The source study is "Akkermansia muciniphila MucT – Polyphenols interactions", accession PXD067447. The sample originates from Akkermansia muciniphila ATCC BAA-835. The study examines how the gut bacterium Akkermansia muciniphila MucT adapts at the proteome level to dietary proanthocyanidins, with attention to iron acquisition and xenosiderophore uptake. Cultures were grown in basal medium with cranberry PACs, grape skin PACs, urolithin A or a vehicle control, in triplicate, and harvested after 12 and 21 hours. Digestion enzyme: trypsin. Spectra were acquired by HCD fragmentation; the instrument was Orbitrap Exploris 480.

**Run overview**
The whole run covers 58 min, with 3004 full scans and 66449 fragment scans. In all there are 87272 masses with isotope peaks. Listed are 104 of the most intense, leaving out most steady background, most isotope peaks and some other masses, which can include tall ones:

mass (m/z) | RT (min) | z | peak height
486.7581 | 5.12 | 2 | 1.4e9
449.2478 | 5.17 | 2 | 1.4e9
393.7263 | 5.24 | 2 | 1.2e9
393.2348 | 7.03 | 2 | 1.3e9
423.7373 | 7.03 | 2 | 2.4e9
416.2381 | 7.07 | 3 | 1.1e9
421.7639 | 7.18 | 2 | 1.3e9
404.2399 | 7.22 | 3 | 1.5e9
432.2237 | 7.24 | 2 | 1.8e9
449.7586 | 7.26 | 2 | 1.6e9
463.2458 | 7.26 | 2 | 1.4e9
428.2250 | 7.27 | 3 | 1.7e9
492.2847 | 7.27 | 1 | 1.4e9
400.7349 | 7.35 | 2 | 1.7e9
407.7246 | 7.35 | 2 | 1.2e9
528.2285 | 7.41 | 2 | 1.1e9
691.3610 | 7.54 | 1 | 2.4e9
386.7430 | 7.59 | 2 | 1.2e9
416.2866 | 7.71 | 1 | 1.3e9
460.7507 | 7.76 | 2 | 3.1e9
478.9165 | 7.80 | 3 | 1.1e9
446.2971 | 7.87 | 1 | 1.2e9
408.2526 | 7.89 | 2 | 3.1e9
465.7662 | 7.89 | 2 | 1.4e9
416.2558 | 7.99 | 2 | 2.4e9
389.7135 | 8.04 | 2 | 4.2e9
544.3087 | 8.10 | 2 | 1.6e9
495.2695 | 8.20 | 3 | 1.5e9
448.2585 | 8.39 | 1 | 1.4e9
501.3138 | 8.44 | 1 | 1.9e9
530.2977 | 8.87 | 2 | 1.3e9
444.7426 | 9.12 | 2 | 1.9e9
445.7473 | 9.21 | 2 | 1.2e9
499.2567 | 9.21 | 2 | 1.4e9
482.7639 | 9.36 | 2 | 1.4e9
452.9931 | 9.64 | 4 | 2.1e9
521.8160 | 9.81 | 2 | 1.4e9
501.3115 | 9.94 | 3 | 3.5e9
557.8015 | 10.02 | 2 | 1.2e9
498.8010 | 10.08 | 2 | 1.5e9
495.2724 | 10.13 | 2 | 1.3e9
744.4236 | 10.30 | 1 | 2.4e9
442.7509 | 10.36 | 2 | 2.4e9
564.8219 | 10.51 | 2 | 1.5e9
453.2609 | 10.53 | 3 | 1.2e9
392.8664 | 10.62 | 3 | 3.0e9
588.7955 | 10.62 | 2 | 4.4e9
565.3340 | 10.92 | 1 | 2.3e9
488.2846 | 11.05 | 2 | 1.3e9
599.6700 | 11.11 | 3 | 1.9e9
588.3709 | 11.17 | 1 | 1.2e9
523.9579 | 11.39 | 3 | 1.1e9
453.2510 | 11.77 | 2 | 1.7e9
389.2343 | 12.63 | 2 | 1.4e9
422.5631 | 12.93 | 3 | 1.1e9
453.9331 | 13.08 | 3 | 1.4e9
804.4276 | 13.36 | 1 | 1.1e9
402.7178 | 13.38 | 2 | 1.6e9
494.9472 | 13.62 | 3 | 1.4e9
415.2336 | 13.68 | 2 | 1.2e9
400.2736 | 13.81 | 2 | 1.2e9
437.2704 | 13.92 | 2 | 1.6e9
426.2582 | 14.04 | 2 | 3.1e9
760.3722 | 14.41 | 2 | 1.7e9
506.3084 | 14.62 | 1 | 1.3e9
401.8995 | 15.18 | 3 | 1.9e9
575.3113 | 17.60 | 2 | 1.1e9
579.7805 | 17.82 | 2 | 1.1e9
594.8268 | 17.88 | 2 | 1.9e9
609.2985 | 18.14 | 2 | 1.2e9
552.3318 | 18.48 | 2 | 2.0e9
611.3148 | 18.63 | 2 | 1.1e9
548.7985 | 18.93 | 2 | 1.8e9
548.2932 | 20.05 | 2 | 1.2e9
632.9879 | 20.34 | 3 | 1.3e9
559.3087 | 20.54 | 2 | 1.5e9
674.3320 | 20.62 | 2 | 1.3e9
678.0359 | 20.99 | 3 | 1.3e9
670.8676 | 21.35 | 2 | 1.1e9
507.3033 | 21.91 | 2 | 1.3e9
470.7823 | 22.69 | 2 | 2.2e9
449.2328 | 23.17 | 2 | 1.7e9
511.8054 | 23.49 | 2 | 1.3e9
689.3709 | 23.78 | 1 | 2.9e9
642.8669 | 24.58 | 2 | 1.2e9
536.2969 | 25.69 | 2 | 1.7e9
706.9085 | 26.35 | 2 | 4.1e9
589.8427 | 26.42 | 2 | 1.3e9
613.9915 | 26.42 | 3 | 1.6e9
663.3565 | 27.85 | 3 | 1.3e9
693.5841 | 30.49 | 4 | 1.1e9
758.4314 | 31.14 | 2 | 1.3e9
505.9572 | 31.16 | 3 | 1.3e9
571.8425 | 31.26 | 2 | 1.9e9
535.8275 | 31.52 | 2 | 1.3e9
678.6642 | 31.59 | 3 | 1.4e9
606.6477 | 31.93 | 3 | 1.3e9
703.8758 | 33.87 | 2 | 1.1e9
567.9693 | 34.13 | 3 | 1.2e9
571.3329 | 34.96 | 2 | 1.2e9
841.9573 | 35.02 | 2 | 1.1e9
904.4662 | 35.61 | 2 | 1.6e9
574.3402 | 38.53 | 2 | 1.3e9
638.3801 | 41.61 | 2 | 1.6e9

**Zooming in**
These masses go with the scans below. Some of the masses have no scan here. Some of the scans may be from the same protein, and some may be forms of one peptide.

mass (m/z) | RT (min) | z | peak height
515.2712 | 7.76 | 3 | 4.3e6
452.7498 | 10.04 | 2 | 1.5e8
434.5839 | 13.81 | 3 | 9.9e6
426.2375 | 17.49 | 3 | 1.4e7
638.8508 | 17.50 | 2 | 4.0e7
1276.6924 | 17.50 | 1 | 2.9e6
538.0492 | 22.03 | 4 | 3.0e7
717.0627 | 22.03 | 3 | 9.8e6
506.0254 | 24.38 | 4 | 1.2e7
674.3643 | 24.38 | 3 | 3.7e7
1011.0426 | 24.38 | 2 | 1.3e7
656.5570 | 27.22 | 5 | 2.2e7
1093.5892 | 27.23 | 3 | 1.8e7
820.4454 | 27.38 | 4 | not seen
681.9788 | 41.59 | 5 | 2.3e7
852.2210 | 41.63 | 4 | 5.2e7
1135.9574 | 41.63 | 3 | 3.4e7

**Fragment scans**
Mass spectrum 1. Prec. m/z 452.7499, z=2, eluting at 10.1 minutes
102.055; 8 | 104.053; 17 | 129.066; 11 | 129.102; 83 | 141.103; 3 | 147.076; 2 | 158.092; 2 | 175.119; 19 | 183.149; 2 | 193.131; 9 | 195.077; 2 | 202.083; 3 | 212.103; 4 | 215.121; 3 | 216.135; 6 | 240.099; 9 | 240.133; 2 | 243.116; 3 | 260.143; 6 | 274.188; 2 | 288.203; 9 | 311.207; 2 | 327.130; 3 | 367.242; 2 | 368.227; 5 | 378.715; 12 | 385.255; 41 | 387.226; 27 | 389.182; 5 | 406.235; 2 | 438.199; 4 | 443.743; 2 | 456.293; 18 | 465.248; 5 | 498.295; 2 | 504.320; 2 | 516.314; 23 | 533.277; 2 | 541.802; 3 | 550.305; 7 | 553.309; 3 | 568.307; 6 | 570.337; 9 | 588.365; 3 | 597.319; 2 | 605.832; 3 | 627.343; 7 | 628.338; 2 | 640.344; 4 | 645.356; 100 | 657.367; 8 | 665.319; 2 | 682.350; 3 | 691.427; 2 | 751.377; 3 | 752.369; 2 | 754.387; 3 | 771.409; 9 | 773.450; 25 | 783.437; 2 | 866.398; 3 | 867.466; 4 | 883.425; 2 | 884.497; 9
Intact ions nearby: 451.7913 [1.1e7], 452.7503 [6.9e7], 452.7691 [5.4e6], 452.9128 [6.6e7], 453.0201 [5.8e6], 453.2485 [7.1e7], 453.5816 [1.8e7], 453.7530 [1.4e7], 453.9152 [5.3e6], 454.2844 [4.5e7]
Fragment assignments: 175.119 y1, 274.188 y2, 516.314 y4, 645.356 y5, 773.450 y6, 387.226 y6 2+, 260.143 b2, 389.182 b3, 158.092 y1-NH3, 627.343 y5-H2O, 378.715 y6-NH3 2+, 243.116 b2-NH3, 443.743 precursor-H2O 2+, 102.055 imm E, 104.053 imm M
What it could be:
- MKEEIVR (confidence 99%)
Protein: Phenylalanine--tRNA ligase alpha subunit (pheS, B2UP39)
Another precursor seems to contribute: EQSKLNSNAPIR, charge 3, m/z 452.91; its peaks: 288.203 y2, 385.255 y3, 456.293 y4, 570.337 y5, 657.367 y6, 771.409 y7, 884.497 y8

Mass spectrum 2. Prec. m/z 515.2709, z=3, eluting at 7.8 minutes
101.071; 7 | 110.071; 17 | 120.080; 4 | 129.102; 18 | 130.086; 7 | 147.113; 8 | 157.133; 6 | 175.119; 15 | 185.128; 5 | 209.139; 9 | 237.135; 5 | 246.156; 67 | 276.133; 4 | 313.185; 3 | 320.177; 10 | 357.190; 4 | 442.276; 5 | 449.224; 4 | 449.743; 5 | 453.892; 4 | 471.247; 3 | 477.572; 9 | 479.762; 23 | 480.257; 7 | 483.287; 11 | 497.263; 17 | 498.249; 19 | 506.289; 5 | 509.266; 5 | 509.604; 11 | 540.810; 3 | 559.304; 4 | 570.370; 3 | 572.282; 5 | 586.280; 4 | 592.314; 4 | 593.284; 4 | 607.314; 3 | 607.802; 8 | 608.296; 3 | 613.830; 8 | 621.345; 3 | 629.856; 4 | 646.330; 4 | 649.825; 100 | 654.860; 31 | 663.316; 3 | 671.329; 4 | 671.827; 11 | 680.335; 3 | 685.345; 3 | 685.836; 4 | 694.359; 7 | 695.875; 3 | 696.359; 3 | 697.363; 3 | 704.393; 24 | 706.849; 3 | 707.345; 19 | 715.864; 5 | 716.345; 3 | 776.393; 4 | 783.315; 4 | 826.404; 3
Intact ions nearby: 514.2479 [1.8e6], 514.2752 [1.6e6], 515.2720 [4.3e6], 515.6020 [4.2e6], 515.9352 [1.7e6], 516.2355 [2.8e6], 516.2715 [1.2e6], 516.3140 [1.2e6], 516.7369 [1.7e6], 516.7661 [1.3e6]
Fragment assignments: 175.119 y1, 246.156 y2, 479.762 y8 2+, 680.335 y12 2+, 453.892 y12 3+, 715.864 y13 2+, 477.572 y13 3+, 185.128 b2, 313.185 b3, 471.247 b5, 586.280 b6, 449.743 b8 2+, 592.314 b11 2+, 649.825 b12 2+, 685.345 b13 2+, 572.282 y10-NH3 2+, 607.314 y11-H2O 2+, 607.802 y11-NH3 2+, 671.329 y12-H2O 2+, 671.827 y12-NH3 2+, 706.849 y13-H2O 2+, 707.345 y13-NH3 2+, 157.133 a2, 509.266 precursor-H2O 3+, 509.604 precursor-NH3 3+, 101.071 imm Q
What it could be:
- IAQASDRRGVEDAR (confidence 99%)
Protein: Phenylalanine--tRNA ligase alpha subunit (pheS, B2UP39)

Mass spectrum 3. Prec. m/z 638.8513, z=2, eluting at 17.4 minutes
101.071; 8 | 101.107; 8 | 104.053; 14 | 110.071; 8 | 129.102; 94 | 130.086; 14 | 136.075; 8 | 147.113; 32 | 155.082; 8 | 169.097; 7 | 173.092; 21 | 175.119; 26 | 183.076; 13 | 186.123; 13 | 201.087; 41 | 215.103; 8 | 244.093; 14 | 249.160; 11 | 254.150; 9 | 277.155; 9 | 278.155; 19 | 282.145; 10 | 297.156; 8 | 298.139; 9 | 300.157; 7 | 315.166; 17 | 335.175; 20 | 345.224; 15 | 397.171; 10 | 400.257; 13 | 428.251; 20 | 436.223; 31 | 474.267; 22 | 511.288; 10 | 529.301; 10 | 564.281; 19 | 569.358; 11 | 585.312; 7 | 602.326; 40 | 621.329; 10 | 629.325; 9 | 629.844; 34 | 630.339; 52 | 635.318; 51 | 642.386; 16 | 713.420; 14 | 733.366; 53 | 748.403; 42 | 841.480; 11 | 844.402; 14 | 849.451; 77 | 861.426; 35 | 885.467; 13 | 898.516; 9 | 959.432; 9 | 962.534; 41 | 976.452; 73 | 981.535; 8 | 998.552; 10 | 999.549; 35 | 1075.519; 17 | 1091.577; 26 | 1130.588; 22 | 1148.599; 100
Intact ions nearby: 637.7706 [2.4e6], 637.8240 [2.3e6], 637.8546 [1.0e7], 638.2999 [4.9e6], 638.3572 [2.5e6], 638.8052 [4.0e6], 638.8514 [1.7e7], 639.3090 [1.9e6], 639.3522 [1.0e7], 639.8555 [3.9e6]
Fragment assignments: 147.113 y1, 278.155 y2, 335.175 y3, 436.223 y4, 564.281 y5, 635.318 y6, 748.403 y7, 849.451 y8, 962.534 y9, 1091.577 y10, 1148.599 y11, 186.123 b2, 315.166 b3, 428.251 b4, 529.301 b5, 642.386 b6, 713.420 b7, 841.480 b8, 999.549 b10, 1130.588 b11, 129.102 y1-H2O, 130.086 y1-NH3, 169.097 b2-NH3, 297.156 b3-H2O, 298.139 b3-NH3, 511.288 b5-H2O, 981.535 b10-H2O, 101.107 a1, 400.257 a4, 629.844 precursor-H2O 2+, 630.339 precursor-NH3 2+, 282.145 internal-GEL-H2O, 300.157 internal-GEL, 101.071 imm Q, 104.053 imm M
What it could be:
- KGELTLAQTGMK (confidence 99%)
Protein: Phenylalanine--tRNA ligase alpha subunit (pheS, B2UP39)

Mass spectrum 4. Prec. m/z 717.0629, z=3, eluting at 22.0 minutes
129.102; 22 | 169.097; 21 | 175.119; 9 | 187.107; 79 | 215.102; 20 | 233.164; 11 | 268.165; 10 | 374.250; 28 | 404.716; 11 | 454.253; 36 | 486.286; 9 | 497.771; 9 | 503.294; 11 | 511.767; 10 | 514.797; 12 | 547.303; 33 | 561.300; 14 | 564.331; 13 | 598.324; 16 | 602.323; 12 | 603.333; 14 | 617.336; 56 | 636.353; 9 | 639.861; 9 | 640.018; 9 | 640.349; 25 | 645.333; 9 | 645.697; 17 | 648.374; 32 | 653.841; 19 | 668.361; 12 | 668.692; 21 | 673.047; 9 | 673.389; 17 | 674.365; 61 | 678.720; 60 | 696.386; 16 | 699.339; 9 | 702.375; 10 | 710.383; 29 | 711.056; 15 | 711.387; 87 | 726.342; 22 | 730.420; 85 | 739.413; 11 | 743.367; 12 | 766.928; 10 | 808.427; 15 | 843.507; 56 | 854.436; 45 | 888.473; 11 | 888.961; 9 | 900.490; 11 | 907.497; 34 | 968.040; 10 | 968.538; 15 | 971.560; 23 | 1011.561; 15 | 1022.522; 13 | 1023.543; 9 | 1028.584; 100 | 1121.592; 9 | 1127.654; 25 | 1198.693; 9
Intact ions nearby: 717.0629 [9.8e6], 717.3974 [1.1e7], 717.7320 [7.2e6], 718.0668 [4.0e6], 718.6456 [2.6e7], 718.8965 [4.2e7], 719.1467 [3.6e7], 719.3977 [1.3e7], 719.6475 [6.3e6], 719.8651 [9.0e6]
Fragment assignments: 374.250 y3, 503.294 y4, 617.336 y5, 730.420 y6, 843.507 y7, 971.560 y8, 486.286 y8 2+, 1028.584 y9, 514.797 y9 2+, 1127.654 y10, 564.331 y10 2+, 1198.693 y11, 648.374 y12 2+, 968.040 y17 2+, 645.697 y17 3+, 678.720 y18 3+, 215.102 b2, 726.342 b6, 854.436 b7, 1022.522 b9, 511.767 b9 2+, 1121.592 b10, 561.300 b10 2+, 653.841 b12 2+, 710.383 b13 2+, 766.928 b14 2+, 888.473 b16 2+, 129.102 y1-H2O, 1011.561 y9-NH3, 639.861 y12-NH3 2+, 645.333 b12-NH3 2+, 187.107 a2, 711.056 precursor-H2O 3+, 711.387 precursor-NH3 3+, 169.097 internal-PA, 268.165 internal-PAV, 968.538 y17 2+ 13C
What it could be:
- DVPREEKPAVGQLLNEARK (confidence 99%)
Protein: Phenylalanine--tRNA ligase alpha subunit (pheS, B2UP39)

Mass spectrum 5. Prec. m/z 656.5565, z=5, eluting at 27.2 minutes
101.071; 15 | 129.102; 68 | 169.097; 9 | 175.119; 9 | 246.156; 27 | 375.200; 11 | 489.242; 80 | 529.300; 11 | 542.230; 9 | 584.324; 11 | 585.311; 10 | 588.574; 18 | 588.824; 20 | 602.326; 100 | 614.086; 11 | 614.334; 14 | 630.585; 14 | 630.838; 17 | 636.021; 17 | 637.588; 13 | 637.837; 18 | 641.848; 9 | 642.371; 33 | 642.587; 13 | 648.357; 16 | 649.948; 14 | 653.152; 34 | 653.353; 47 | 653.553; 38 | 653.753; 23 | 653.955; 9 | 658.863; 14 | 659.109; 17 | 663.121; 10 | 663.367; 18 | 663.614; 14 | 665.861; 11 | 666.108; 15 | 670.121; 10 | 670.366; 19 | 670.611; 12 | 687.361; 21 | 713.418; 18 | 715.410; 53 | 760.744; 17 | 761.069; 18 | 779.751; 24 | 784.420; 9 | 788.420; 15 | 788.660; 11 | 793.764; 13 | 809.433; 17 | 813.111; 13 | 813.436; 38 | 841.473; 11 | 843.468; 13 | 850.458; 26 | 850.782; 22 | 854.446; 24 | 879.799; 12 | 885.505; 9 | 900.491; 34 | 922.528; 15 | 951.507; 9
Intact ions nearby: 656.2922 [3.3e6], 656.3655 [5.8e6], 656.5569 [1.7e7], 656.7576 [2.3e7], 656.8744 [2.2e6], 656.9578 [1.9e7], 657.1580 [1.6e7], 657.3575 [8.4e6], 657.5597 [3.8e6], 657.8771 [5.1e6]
Compared with scan 3, this peptide measures about 2002.06 Da heavier. Recurring here: scan 3's b5, b7 and b8.
Fragment assignments: 175.119 y1, 246.156 y2, 375.200 y3, 489.242 y4, 602.326 y5, 715.410 y6, 843.468 y7, 900.491 y8, 584.324 y11 2+, 636.021 y17 3+, 779.751 y21 3+, 813.436 y22 3+, 879.799 y24 3+, 529.300 b5, 713.418 b7, 841.473 b8, 687.361 b13 2+, 760.744 b21 3+, 793.764 b22 3+, 169.097 b2-NH3, 653.152 precursor-NH3 5+, 101.071 imm Q, 653.353 precursor-NH3 5+ 13C, 653.553 precursor-NH3 5+ 13C2, 653.753 precursor-NH3 5+ 13C3
What it could be:
- KGELTLAQTGMKDVPREEKPAVGQLLNEAR (confidence 99%)
Protein: Phenylalanine--tRNA ligase alpha subunit (pheS, B2UP39)

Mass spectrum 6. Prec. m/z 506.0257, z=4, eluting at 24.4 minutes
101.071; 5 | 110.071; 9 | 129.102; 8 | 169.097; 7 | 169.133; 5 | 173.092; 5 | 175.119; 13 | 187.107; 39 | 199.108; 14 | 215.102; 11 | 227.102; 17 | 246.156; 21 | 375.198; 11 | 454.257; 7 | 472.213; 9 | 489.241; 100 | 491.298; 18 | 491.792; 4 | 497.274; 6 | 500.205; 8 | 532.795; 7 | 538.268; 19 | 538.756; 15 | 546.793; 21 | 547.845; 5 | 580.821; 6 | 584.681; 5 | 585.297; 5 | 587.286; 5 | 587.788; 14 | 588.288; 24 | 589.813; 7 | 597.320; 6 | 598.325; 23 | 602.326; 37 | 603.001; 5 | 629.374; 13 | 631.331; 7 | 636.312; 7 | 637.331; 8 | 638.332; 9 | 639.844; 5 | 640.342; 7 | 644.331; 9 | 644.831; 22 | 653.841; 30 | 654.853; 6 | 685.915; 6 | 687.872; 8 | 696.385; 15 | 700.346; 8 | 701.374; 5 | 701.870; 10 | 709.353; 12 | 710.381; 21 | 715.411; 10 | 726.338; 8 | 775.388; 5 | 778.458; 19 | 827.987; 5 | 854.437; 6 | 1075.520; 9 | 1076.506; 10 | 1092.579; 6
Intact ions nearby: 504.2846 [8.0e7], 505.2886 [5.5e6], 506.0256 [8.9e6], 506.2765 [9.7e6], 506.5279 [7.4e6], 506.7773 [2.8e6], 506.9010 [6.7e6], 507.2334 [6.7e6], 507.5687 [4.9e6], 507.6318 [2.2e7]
Against scan 4, the neutral mass is about 128.09 Da lighter. The peaks in common include that scan's b2, b6, b7, b12 2+ and b13 2+. Moved by the same mass: that scan's y3 to 246.156 (y2 here), y4 to 375.198 (y3 here), y5 to 489.241 (y4 here), y6 to 602.326 (y5 here), y7 to 715.411 (y6 here).
Fragment assignments: 175.119 y1, 246.156 y2, 375.198 y3, 489.241 y4, 602.326 y5, 715.411 y6, 603.001 y16 3+, 215.102 b2, 726.338 b6, 854.437 b7, 589.813 b11 2+, 653.841 b12 2+, 710.381 b13 2+, 472.213 y4-NH3, 585.297 y5-NH3, 644.831 b12-H2O 2+, 701.374 b13-H2O 2+, 701.870 b13-NH3 2+, 187.107 a2, 169.097 internal-PA, 640.342 internal-PREEK, 101.071 imm Q
What it could be:
- DVPREEKPAVGQLLNEAR (confidence 99%)
Protein: Phenylalanine--tRNA ligase alpha subunit (pheS, B2UP39)

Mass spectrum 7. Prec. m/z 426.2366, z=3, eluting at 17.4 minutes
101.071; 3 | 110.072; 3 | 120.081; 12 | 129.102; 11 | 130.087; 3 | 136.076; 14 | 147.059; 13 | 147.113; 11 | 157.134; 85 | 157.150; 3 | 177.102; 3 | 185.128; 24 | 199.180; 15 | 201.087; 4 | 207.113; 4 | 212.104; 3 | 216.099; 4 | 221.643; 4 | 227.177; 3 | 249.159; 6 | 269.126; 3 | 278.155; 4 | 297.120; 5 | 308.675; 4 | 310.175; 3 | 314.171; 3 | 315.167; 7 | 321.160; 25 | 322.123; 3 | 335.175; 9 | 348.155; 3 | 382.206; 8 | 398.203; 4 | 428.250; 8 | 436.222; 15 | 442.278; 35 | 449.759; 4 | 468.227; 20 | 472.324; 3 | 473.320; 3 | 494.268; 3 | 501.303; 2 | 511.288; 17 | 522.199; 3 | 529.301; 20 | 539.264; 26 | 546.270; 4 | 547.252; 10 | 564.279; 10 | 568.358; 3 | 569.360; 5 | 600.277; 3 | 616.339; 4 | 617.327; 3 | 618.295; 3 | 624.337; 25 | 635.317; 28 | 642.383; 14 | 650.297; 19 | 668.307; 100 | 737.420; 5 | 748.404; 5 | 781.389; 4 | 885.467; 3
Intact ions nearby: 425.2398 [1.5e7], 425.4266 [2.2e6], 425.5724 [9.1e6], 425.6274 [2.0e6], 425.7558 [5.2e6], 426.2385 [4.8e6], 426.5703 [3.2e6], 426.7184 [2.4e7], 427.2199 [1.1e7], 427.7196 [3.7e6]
The same neutral mass as scan 3, at another charge and at about the same time. The peaks in common include scan 3's b6, y1, y2, y3, y4, y5, y6 and y7.
Fragment assignments: 147.113 y1, 278.155 y2, 335.175 y3, 436.222 y4, 564.279 y5, 635.317 y6, 748.404 y7, 315.167 b3, 428.250 b4, 529.301 b5, 642.383 b6, 129.102 y1-H2O, 130.087 y1-NH3, 546.270 y5-H2O, 547.252 y5-NH3, 618.295 y6-NH3, 511.288 b5-H2O, 501.303 a5, 101.071 imm Q
What it could be:
- KGELTLAQTGMK (confidence 99%)
Protein: Phenylalanine--tRNA ligase alpha subunit (pheS, B2UP39)

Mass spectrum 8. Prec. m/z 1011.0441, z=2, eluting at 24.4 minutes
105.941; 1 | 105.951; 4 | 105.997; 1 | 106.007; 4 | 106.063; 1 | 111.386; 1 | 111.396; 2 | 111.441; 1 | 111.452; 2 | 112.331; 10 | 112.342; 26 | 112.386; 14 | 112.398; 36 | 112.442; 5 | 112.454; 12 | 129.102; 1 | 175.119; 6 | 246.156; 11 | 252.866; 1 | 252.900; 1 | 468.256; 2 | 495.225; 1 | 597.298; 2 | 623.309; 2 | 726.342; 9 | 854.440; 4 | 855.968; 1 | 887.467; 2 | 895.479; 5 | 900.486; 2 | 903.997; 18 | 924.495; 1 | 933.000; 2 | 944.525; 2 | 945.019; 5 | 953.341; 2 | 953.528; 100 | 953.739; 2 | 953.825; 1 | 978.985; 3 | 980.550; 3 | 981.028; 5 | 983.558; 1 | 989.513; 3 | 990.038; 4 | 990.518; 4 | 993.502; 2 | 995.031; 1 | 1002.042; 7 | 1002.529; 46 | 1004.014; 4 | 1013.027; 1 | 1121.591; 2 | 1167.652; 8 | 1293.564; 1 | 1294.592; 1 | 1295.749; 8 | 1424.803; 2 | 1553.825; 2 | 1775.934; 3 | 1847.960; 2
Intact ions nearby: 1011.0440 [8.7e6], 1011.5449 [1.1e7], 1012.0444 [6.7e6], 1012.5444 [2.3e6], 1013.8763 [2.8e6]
Same neutral mass as scan 6, at another charge and at about the same time. Recurring here: scan 6's b6, b7, y1 and y2.
Fragment assignments: 175.119 y1, 246.156 y2, 900.486 y8, 1167.652 y11, 1295.749 y12, 1424.803 y13, 1553.825 y14, 903.997 y16 2+, 953.528 y17 2+, 468.256 b4, 597.298 b5, 726.342 b6, 854.440 b7, 1121.591 b10, 1775.934 b16, 895.479 y16-NH3 2+, 944.525 y17-H2O 2+, 945.019 y17-NH3 2+, 1002.042 precursor-H2O 2+, 1002.529 precursor-NH3 2+
What it could be:
- DVPREEKPAVGQLLNEAR (confidence 99%)
Protein: Phenylalanine--tRNA ligase alpha subunit (pheS, B2UP39)

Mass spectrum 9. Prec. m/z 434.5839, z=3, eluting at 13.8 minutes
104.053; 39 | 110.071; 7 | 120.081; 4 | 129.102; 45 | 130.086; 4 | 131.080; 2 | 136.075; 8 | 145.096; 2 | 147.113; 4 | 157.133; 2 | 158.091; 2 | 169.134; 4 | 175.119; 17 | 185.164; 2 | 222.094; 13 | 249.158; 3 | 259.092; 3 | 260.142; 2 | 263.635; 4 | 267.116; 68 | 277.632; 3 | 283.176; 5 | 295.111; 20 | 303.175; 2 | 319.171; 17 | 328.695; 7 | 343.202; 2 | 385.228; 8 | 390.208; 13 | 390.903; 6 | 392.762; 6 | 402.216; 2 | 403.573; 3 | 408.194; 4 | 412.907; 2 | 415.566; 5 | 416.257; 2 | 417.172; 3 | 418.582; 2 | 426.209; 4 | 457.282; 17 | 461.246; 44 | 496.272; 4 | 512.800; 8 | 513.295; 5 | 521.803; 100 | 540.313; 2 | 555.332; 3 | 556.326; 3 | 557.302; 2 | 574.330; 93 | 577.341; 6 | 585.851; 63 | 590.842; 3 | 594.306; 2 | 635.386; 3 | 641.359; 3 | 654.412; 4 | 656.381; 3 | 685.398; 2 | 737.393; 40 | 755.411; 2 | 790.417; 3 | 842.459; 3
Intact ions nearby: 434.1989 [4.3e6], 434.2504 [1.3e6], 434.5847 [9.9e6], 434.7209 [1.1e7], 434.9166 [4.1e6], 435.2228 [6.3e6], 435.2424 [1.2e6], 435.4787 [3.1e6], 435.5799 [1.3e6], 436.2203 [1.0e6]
Relative to scan 1, the neutral mass is about 397.24 Da heavier. The peaks in common include that scan's b2 and y1. Moved by the same mass, divided by the ion's charge: scan 1's y6 2+ to 585.851 (y9 2+ here).
Fragment assignments: 175.119 y1, 303.175 y2, 416.257 y3, 392.762 y6 2+, 457.282 y7 2+, 521.803 y8 2+, 585.851 y9 2+, 390.903 y9 3+, 260.142 b2, 158.091 y1-NH3, 555.332 y4-NH3, 512.800 y8-H2O 2+, 513.295 y8-NH3 2+, 577.341 y9-NH3 2+, 104.053 imm M
What it could be:
- MKEEIVRIQR (confidence 99%)
Protein: Phenylalanine--tRNA ligase alpha subunit (pheS, B2UP39)
Another precursor seems to contribute: MYLASQR, charge 2, m/z 434.72; its peaks: 295.111 b2, 390.208 y3, 408.194 b3, 461.246 y4, 574.330 y5, 737.393 y6

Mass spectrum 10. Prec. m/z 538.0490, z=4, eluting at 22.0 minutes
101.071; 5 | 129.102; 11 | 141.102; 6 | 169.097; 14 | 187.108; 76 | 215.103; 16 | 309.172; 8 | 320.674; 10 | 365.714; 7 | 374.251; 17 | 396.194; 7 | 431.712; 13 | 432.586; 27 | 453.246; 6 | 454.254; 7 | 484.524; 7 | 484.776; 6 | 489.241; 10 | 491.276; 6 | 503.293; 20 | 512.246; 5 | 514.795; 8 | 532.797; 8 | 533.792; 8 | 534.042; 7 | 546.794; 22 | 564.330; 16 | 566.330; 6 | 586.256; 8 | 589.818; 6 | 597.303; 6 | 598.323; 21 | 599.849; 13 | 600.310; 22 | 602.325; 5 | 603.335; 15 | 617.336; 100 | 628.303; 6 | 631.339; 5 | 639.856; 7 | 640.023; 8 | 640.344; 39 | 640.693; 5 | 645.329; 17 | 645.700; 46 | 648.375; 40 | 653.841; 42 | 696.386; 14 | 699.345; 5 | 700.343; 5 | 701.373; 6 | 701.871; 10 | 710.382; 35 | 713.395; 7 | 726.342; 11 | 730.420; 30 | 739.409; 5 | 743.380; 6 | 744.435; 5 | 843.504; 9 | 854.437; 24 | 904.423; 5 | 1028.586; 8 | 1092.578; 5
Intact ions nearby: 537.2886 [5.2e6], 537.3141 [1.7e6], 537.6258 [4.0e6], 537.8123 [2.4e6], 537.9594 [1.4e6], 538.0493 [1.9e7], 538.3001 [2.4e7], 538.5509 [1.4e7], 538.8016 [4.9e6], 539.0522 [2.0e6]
The same neutral mass as scan 4, in a different charge state and at about the same time. Shared peaks include scan 4's y5, y6, y7, y9, y9 2+, y10 2+, y12 2+ and y17 3+.
Fragment assignments: 374.251 y3, 503.293 y4, 617.336 y5, 309.172 y5 2+, 730.420 y6, 365.714 y6 2+, 843.504 y7, 1028.586 y9, 514.795 y9 2+, 564.330 y10 2+, 599.849 y11 2+, 648.375 y12 2+, 432.586 y12 3+, 645.700 y17 3+, 484.524 y17 4+, 215.103 b2, 597.303 b5, 726.342 b6, 854.437 b7, 653.841 b12 2+, 710.382 b13 2+, 129.102 y1-H2O, 600.310 y5-NH3, 713.395 y6-NH3, 639.856 y12-NH3 2+, 645.329 b12-NH3 2+, 701.373 b13-H2O 2+, 701.871 b13-NH3 2+, 187.108 a2, 533.792 precursor-NH3 4+, 141.102 internal-PA-CO, 169.097 internal-PA, 453.246 internal-PAVGQ, 512.246 internal-PREE, 566.330 internal-PAVGQL, 640.344 internal-PREEK, 101.071 imm Q, 484.776 y17 4+ 13C, 534.042 precursor-NH3 4+ 13C
What it could be:
- DVPREEKPAVGQLLNEARK (confidence 99%)
Protein: Phenylalanine--tRNA ligase alpha subunit (pheS, B2UP39)

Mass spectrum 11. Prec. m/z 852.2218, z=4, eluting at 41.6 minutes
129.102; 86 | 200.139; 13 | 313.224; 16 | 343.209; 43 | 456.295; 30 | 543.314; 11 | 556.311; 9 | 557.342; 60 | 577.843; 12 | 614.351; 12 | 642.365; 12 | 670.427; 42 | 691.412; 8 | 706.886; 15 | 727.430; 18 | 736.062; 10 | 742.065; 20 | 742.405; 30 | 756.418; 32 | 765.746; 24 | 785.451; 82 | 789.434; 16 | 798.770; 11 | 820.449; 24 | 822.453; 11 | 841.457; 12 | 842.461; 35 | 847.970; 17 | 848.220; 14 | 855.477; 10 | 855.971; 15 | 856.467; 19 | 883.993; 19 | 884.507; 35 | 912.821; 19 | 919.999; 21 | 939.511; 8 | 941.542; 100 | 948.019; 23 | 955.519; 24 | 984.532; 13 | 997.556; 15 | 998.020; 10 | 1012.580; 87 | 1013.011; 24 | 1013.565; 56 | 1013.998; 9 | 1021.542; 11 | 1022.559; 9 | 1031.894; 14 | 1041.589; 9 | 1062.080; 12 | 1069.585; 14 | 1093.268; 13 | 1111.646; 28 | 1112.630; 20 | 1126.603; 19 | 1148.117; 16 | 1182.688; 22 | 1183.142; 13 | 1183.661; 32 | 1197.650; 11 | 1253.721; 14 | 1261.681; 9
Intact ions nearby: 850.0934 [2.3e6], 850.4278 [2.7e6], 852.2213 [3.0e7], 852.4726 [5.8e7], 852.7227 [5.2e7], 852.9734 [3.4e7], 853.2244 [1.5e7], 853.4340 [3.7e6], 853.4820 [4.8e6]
Fragment assignments: 343.209 y3, 456.295 y4, 557.342 y5, 670.427 y6, 785.451 y7, 941.542 y9, 1012.580 y10, 1111.646 y11, 1182.688 y12, 1253.721 y13, 691.412 y14 2+, 883.993 y18 2+, 948.019 y19 2+, 997.556 y20 2+, 1062.080 y21 2+, 1126.603 y22 2+, 1183.142 y23 2+, 855.477 y25 3+, 1031.894 y30 3+, 1069.585 y31 3+, 1093.268 y32 3+, 200.139 b2, 313.224 b3, 543.314 b5, 614.351 b6, 727.430 b7, 842.461 b8, 1041.589 b10, 577.843 b11 2+, 642.365 b12 2+, 706.886 b13 2+, 756.418 b14 2+, 820.449 b15 2+, 855.971 b16 2+, 919.999 b17 2+, 955.519 b18 2+, 742.065 b21 3+, 1148.117 b22 2+, 765.746 b22 3+, 1197.650 b23 2+, 798.770 b23 3+, 822.453 b24 3+, 1261.681 b25 2+, 841.457 b25 3+, 912.821 b27 3+, 939.511 y19-NH3 2+, 847.970 precursor-NH3 4+, 742.405 b21 3+ 13C, 848.220 precursor-NH3 4+ 13C, 856.467 b16 2+ 13C
What it could be:
- KAITEALDAKLEEVQAQADKAAVAGVDLTLPAR (confidence 99%)
Protein: Phenylalanine--tRNA ligase alpha subunit (pheS, B2UP39)

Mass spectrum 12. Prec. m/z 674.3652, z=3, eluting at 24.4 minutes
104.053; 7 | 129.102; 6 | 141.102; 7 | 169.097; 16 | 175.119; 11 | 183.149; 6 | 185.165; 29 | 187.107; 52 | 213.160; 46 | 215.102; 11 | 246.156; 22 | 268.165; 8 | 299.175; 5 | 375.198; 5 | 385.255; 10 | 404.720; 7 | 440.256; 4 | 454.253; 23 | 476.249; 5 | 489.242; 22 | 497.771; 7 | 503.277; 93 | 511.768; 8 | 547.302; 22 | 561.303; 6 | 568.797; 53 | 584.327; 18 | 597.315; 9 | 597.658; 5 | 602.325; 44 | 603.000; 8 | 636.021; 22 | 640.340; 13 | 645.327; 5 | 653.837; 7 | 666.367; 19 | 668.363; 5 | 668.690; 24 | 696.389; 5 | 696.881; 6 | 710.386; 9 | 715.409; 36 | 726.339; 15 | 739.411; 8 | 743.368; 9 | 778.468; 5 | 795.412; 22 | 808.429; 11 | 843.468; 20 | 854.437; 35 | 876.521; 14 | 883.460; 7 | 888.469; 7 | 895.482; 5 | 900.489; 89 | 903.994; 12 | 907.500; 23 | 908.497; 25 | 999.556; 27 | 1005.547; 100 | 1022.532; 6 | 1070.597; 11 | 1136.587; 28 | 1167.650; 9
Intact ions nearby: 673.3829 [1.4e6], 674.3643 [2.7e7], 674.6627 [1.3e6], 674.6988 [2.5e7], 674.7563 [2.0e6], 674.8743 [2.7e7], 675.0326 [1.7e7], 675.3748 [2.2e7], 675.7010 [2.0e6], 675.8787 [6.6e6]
The same neutral mass as scan 6, at another charge and at about the same time. Shared peaks include scan 6's b13 2+, y1, y2, y3, y4, y5, y6 and y16 3+.
Fragment assignments: 175.119 y1, 246.156 y2, 375.198 y3, 489.242 y4, 602.325 y5, 715.409 y6, 843.468 y7, 900.489 y8, 999.556 y9, 1070.597 y10, 1167.650 y11, 584.327 y11 2+, 903.994 y16 2+, 603.000 y16 3+, 636.021 y17 3+, 215.102 b2, 726.339 b6, 854.437 b7, 476.249 b8 2+, 1022.532 b9, 511.768 b9 2+, 561.303 b10 2+, 653.837 b12 2+, 710.386 b13 2+, 888.469 b16 2+, 883.460 y8-NH3, 895.482 y16-NH3 2+, 645.327 b12-NH3 2+, 187.107 a2, 668.363 precursor-H2O 3+, 668.690 precursor-NH3 3+, 141.102 internal-PA-CO, 169.097 internal-PA, 268.165 internal-PAV, 640.340 internal-PREEK
What it could be:
- DVPREEKPAVGQLLNEAR (confidence 99%)
Protein: Phenylalanine--tRNA ligase alpha subunit (pheS, B2UP39)
Another precursor seems to contribute: VIMPLEGSHPLR, charge 2, m/z 674.87; its peaks: 213.160 b2, 385.255 y3, 666.367 y6, 795.412 y7, 908.497 y8, 1005.547 y9, 1136.587 y10

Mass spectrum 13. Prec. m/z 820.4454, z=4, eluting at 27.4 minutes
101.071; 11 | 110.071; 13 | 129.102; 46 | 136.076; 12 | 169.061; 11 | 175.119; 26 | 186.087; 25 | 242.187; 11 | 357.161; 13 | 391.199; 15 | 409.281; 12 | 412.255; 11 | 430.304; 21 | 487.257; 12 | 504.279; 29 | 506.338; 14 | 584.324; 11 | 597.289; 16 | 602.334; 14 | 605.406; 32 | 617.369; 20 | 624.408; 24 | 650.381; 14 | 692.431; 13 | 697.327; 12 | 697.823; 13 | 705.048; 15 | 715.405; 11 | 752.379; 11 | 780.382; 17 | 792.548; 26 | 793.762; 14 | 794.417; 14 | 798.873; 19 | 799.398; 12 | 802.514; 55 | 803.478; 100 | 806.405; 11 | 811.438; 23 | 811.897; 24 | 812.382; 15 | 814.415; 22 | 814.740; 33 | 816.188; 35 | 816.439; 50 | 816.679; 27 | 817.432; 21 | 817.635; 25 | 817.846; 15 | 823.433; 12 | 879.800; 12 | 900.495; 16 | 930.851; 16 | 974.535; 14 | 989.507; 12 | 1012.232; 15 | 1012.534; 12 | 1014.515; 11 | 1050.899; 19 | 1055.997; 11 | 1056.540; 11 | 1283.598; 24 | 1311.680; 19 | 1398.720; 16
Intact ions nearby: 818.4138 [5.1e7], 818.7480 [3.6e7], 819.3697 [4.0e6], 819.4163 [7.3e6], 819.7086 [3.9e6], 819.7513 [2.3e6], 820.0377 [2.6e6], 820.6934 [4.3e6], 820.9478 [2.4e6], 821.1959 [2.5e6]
The same neutral mass as scan 5, at another charge and at about the same time. Recurring here: scan 5's b22 3+, y1, y5, y6, y8, y11 2+ and y24 3+.
Fragment assignments: 175.119 y1, 602.334 y5, 715.405 y6, 900.495 y8, 584.324 y11 2+, 879.800 y24 3+, 1050.899 y29 3+, 1056.540 b19 2+, 793.762 b22 3+, 930.851 b26 3+, 816.188 precursor-NH3 4+, 101.071 imm Q, 816.439 precursor-NH3 4+ 13C
What it could be:
- KGELTLAQTGMKDVPREEKPAVGQLLNEAR (confidence 90%)
Protein: Phenylalanine--tRNA ligase alpha subunit (pheS, B2UP39)

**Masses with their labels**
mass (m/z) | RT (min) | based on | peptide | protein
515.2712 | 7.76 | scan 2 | IAQASDRRGVEDAR | pheS
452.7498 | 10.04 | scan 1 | MKEEIVR | pheS
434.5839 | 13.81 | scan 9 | MKEEIVRIQR | pheS
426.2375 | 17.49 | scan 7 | KGELTLAQTGMK | pheS
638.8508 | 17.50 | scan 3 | KGELTLAQTGMK | pheS
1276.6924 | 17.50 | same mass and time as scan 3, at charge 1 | KGELTLAQTGMK | pheS
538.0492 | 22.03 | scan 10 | DVPREEKPAVGQLLNEARK | pheS
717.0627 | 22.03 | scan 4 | DVPREEKPAVGQLLNEARK | pheS
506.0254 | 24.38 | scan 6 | DVPREEKPAVGQLLNEAR | pheS
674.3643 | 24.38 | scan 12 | DVPREEKPAVGQLLNEAR | pheS
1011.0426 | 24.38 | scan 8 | DVPREEKPAVGQLLNEAR | pheS
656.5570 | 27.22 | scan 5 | KGELTLAQTGMKDVPREEKPAVGQLLNEAR | pheS
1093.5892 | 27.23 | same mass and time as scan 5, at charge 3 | KGELTLAQTGMKDVPREEKPAVGQLLNEAR | pheS
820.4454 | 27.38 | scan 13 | KGELTLAQTGMKDVPREEKPAVGQLLNEAR | pheS
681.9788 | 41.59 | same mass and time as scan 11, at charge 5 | KAITEALDAKLEEVQAQADKAAVAGVDLTLPAR | pheS
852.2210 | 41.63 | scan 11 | KAITEALDAKLEEVQAQADKAAVAGVDLTLPAR | pheS
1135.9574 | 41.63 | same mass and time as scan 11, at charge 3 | KAITEALDAKLEEVQAQADKAAVAGVDLTLPAR | pheS

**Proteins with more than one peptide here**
- Scans 1, 2, 3, 4, 5, 6, 7, 8, 9, 10, 11, 12 and 13: 8 peptides of Phenylalanine--tRNA ligase alpha subunit (pheS, B2UP39). These scans cover residues 1-10, 16-29 and 36-98 of its 341 residues.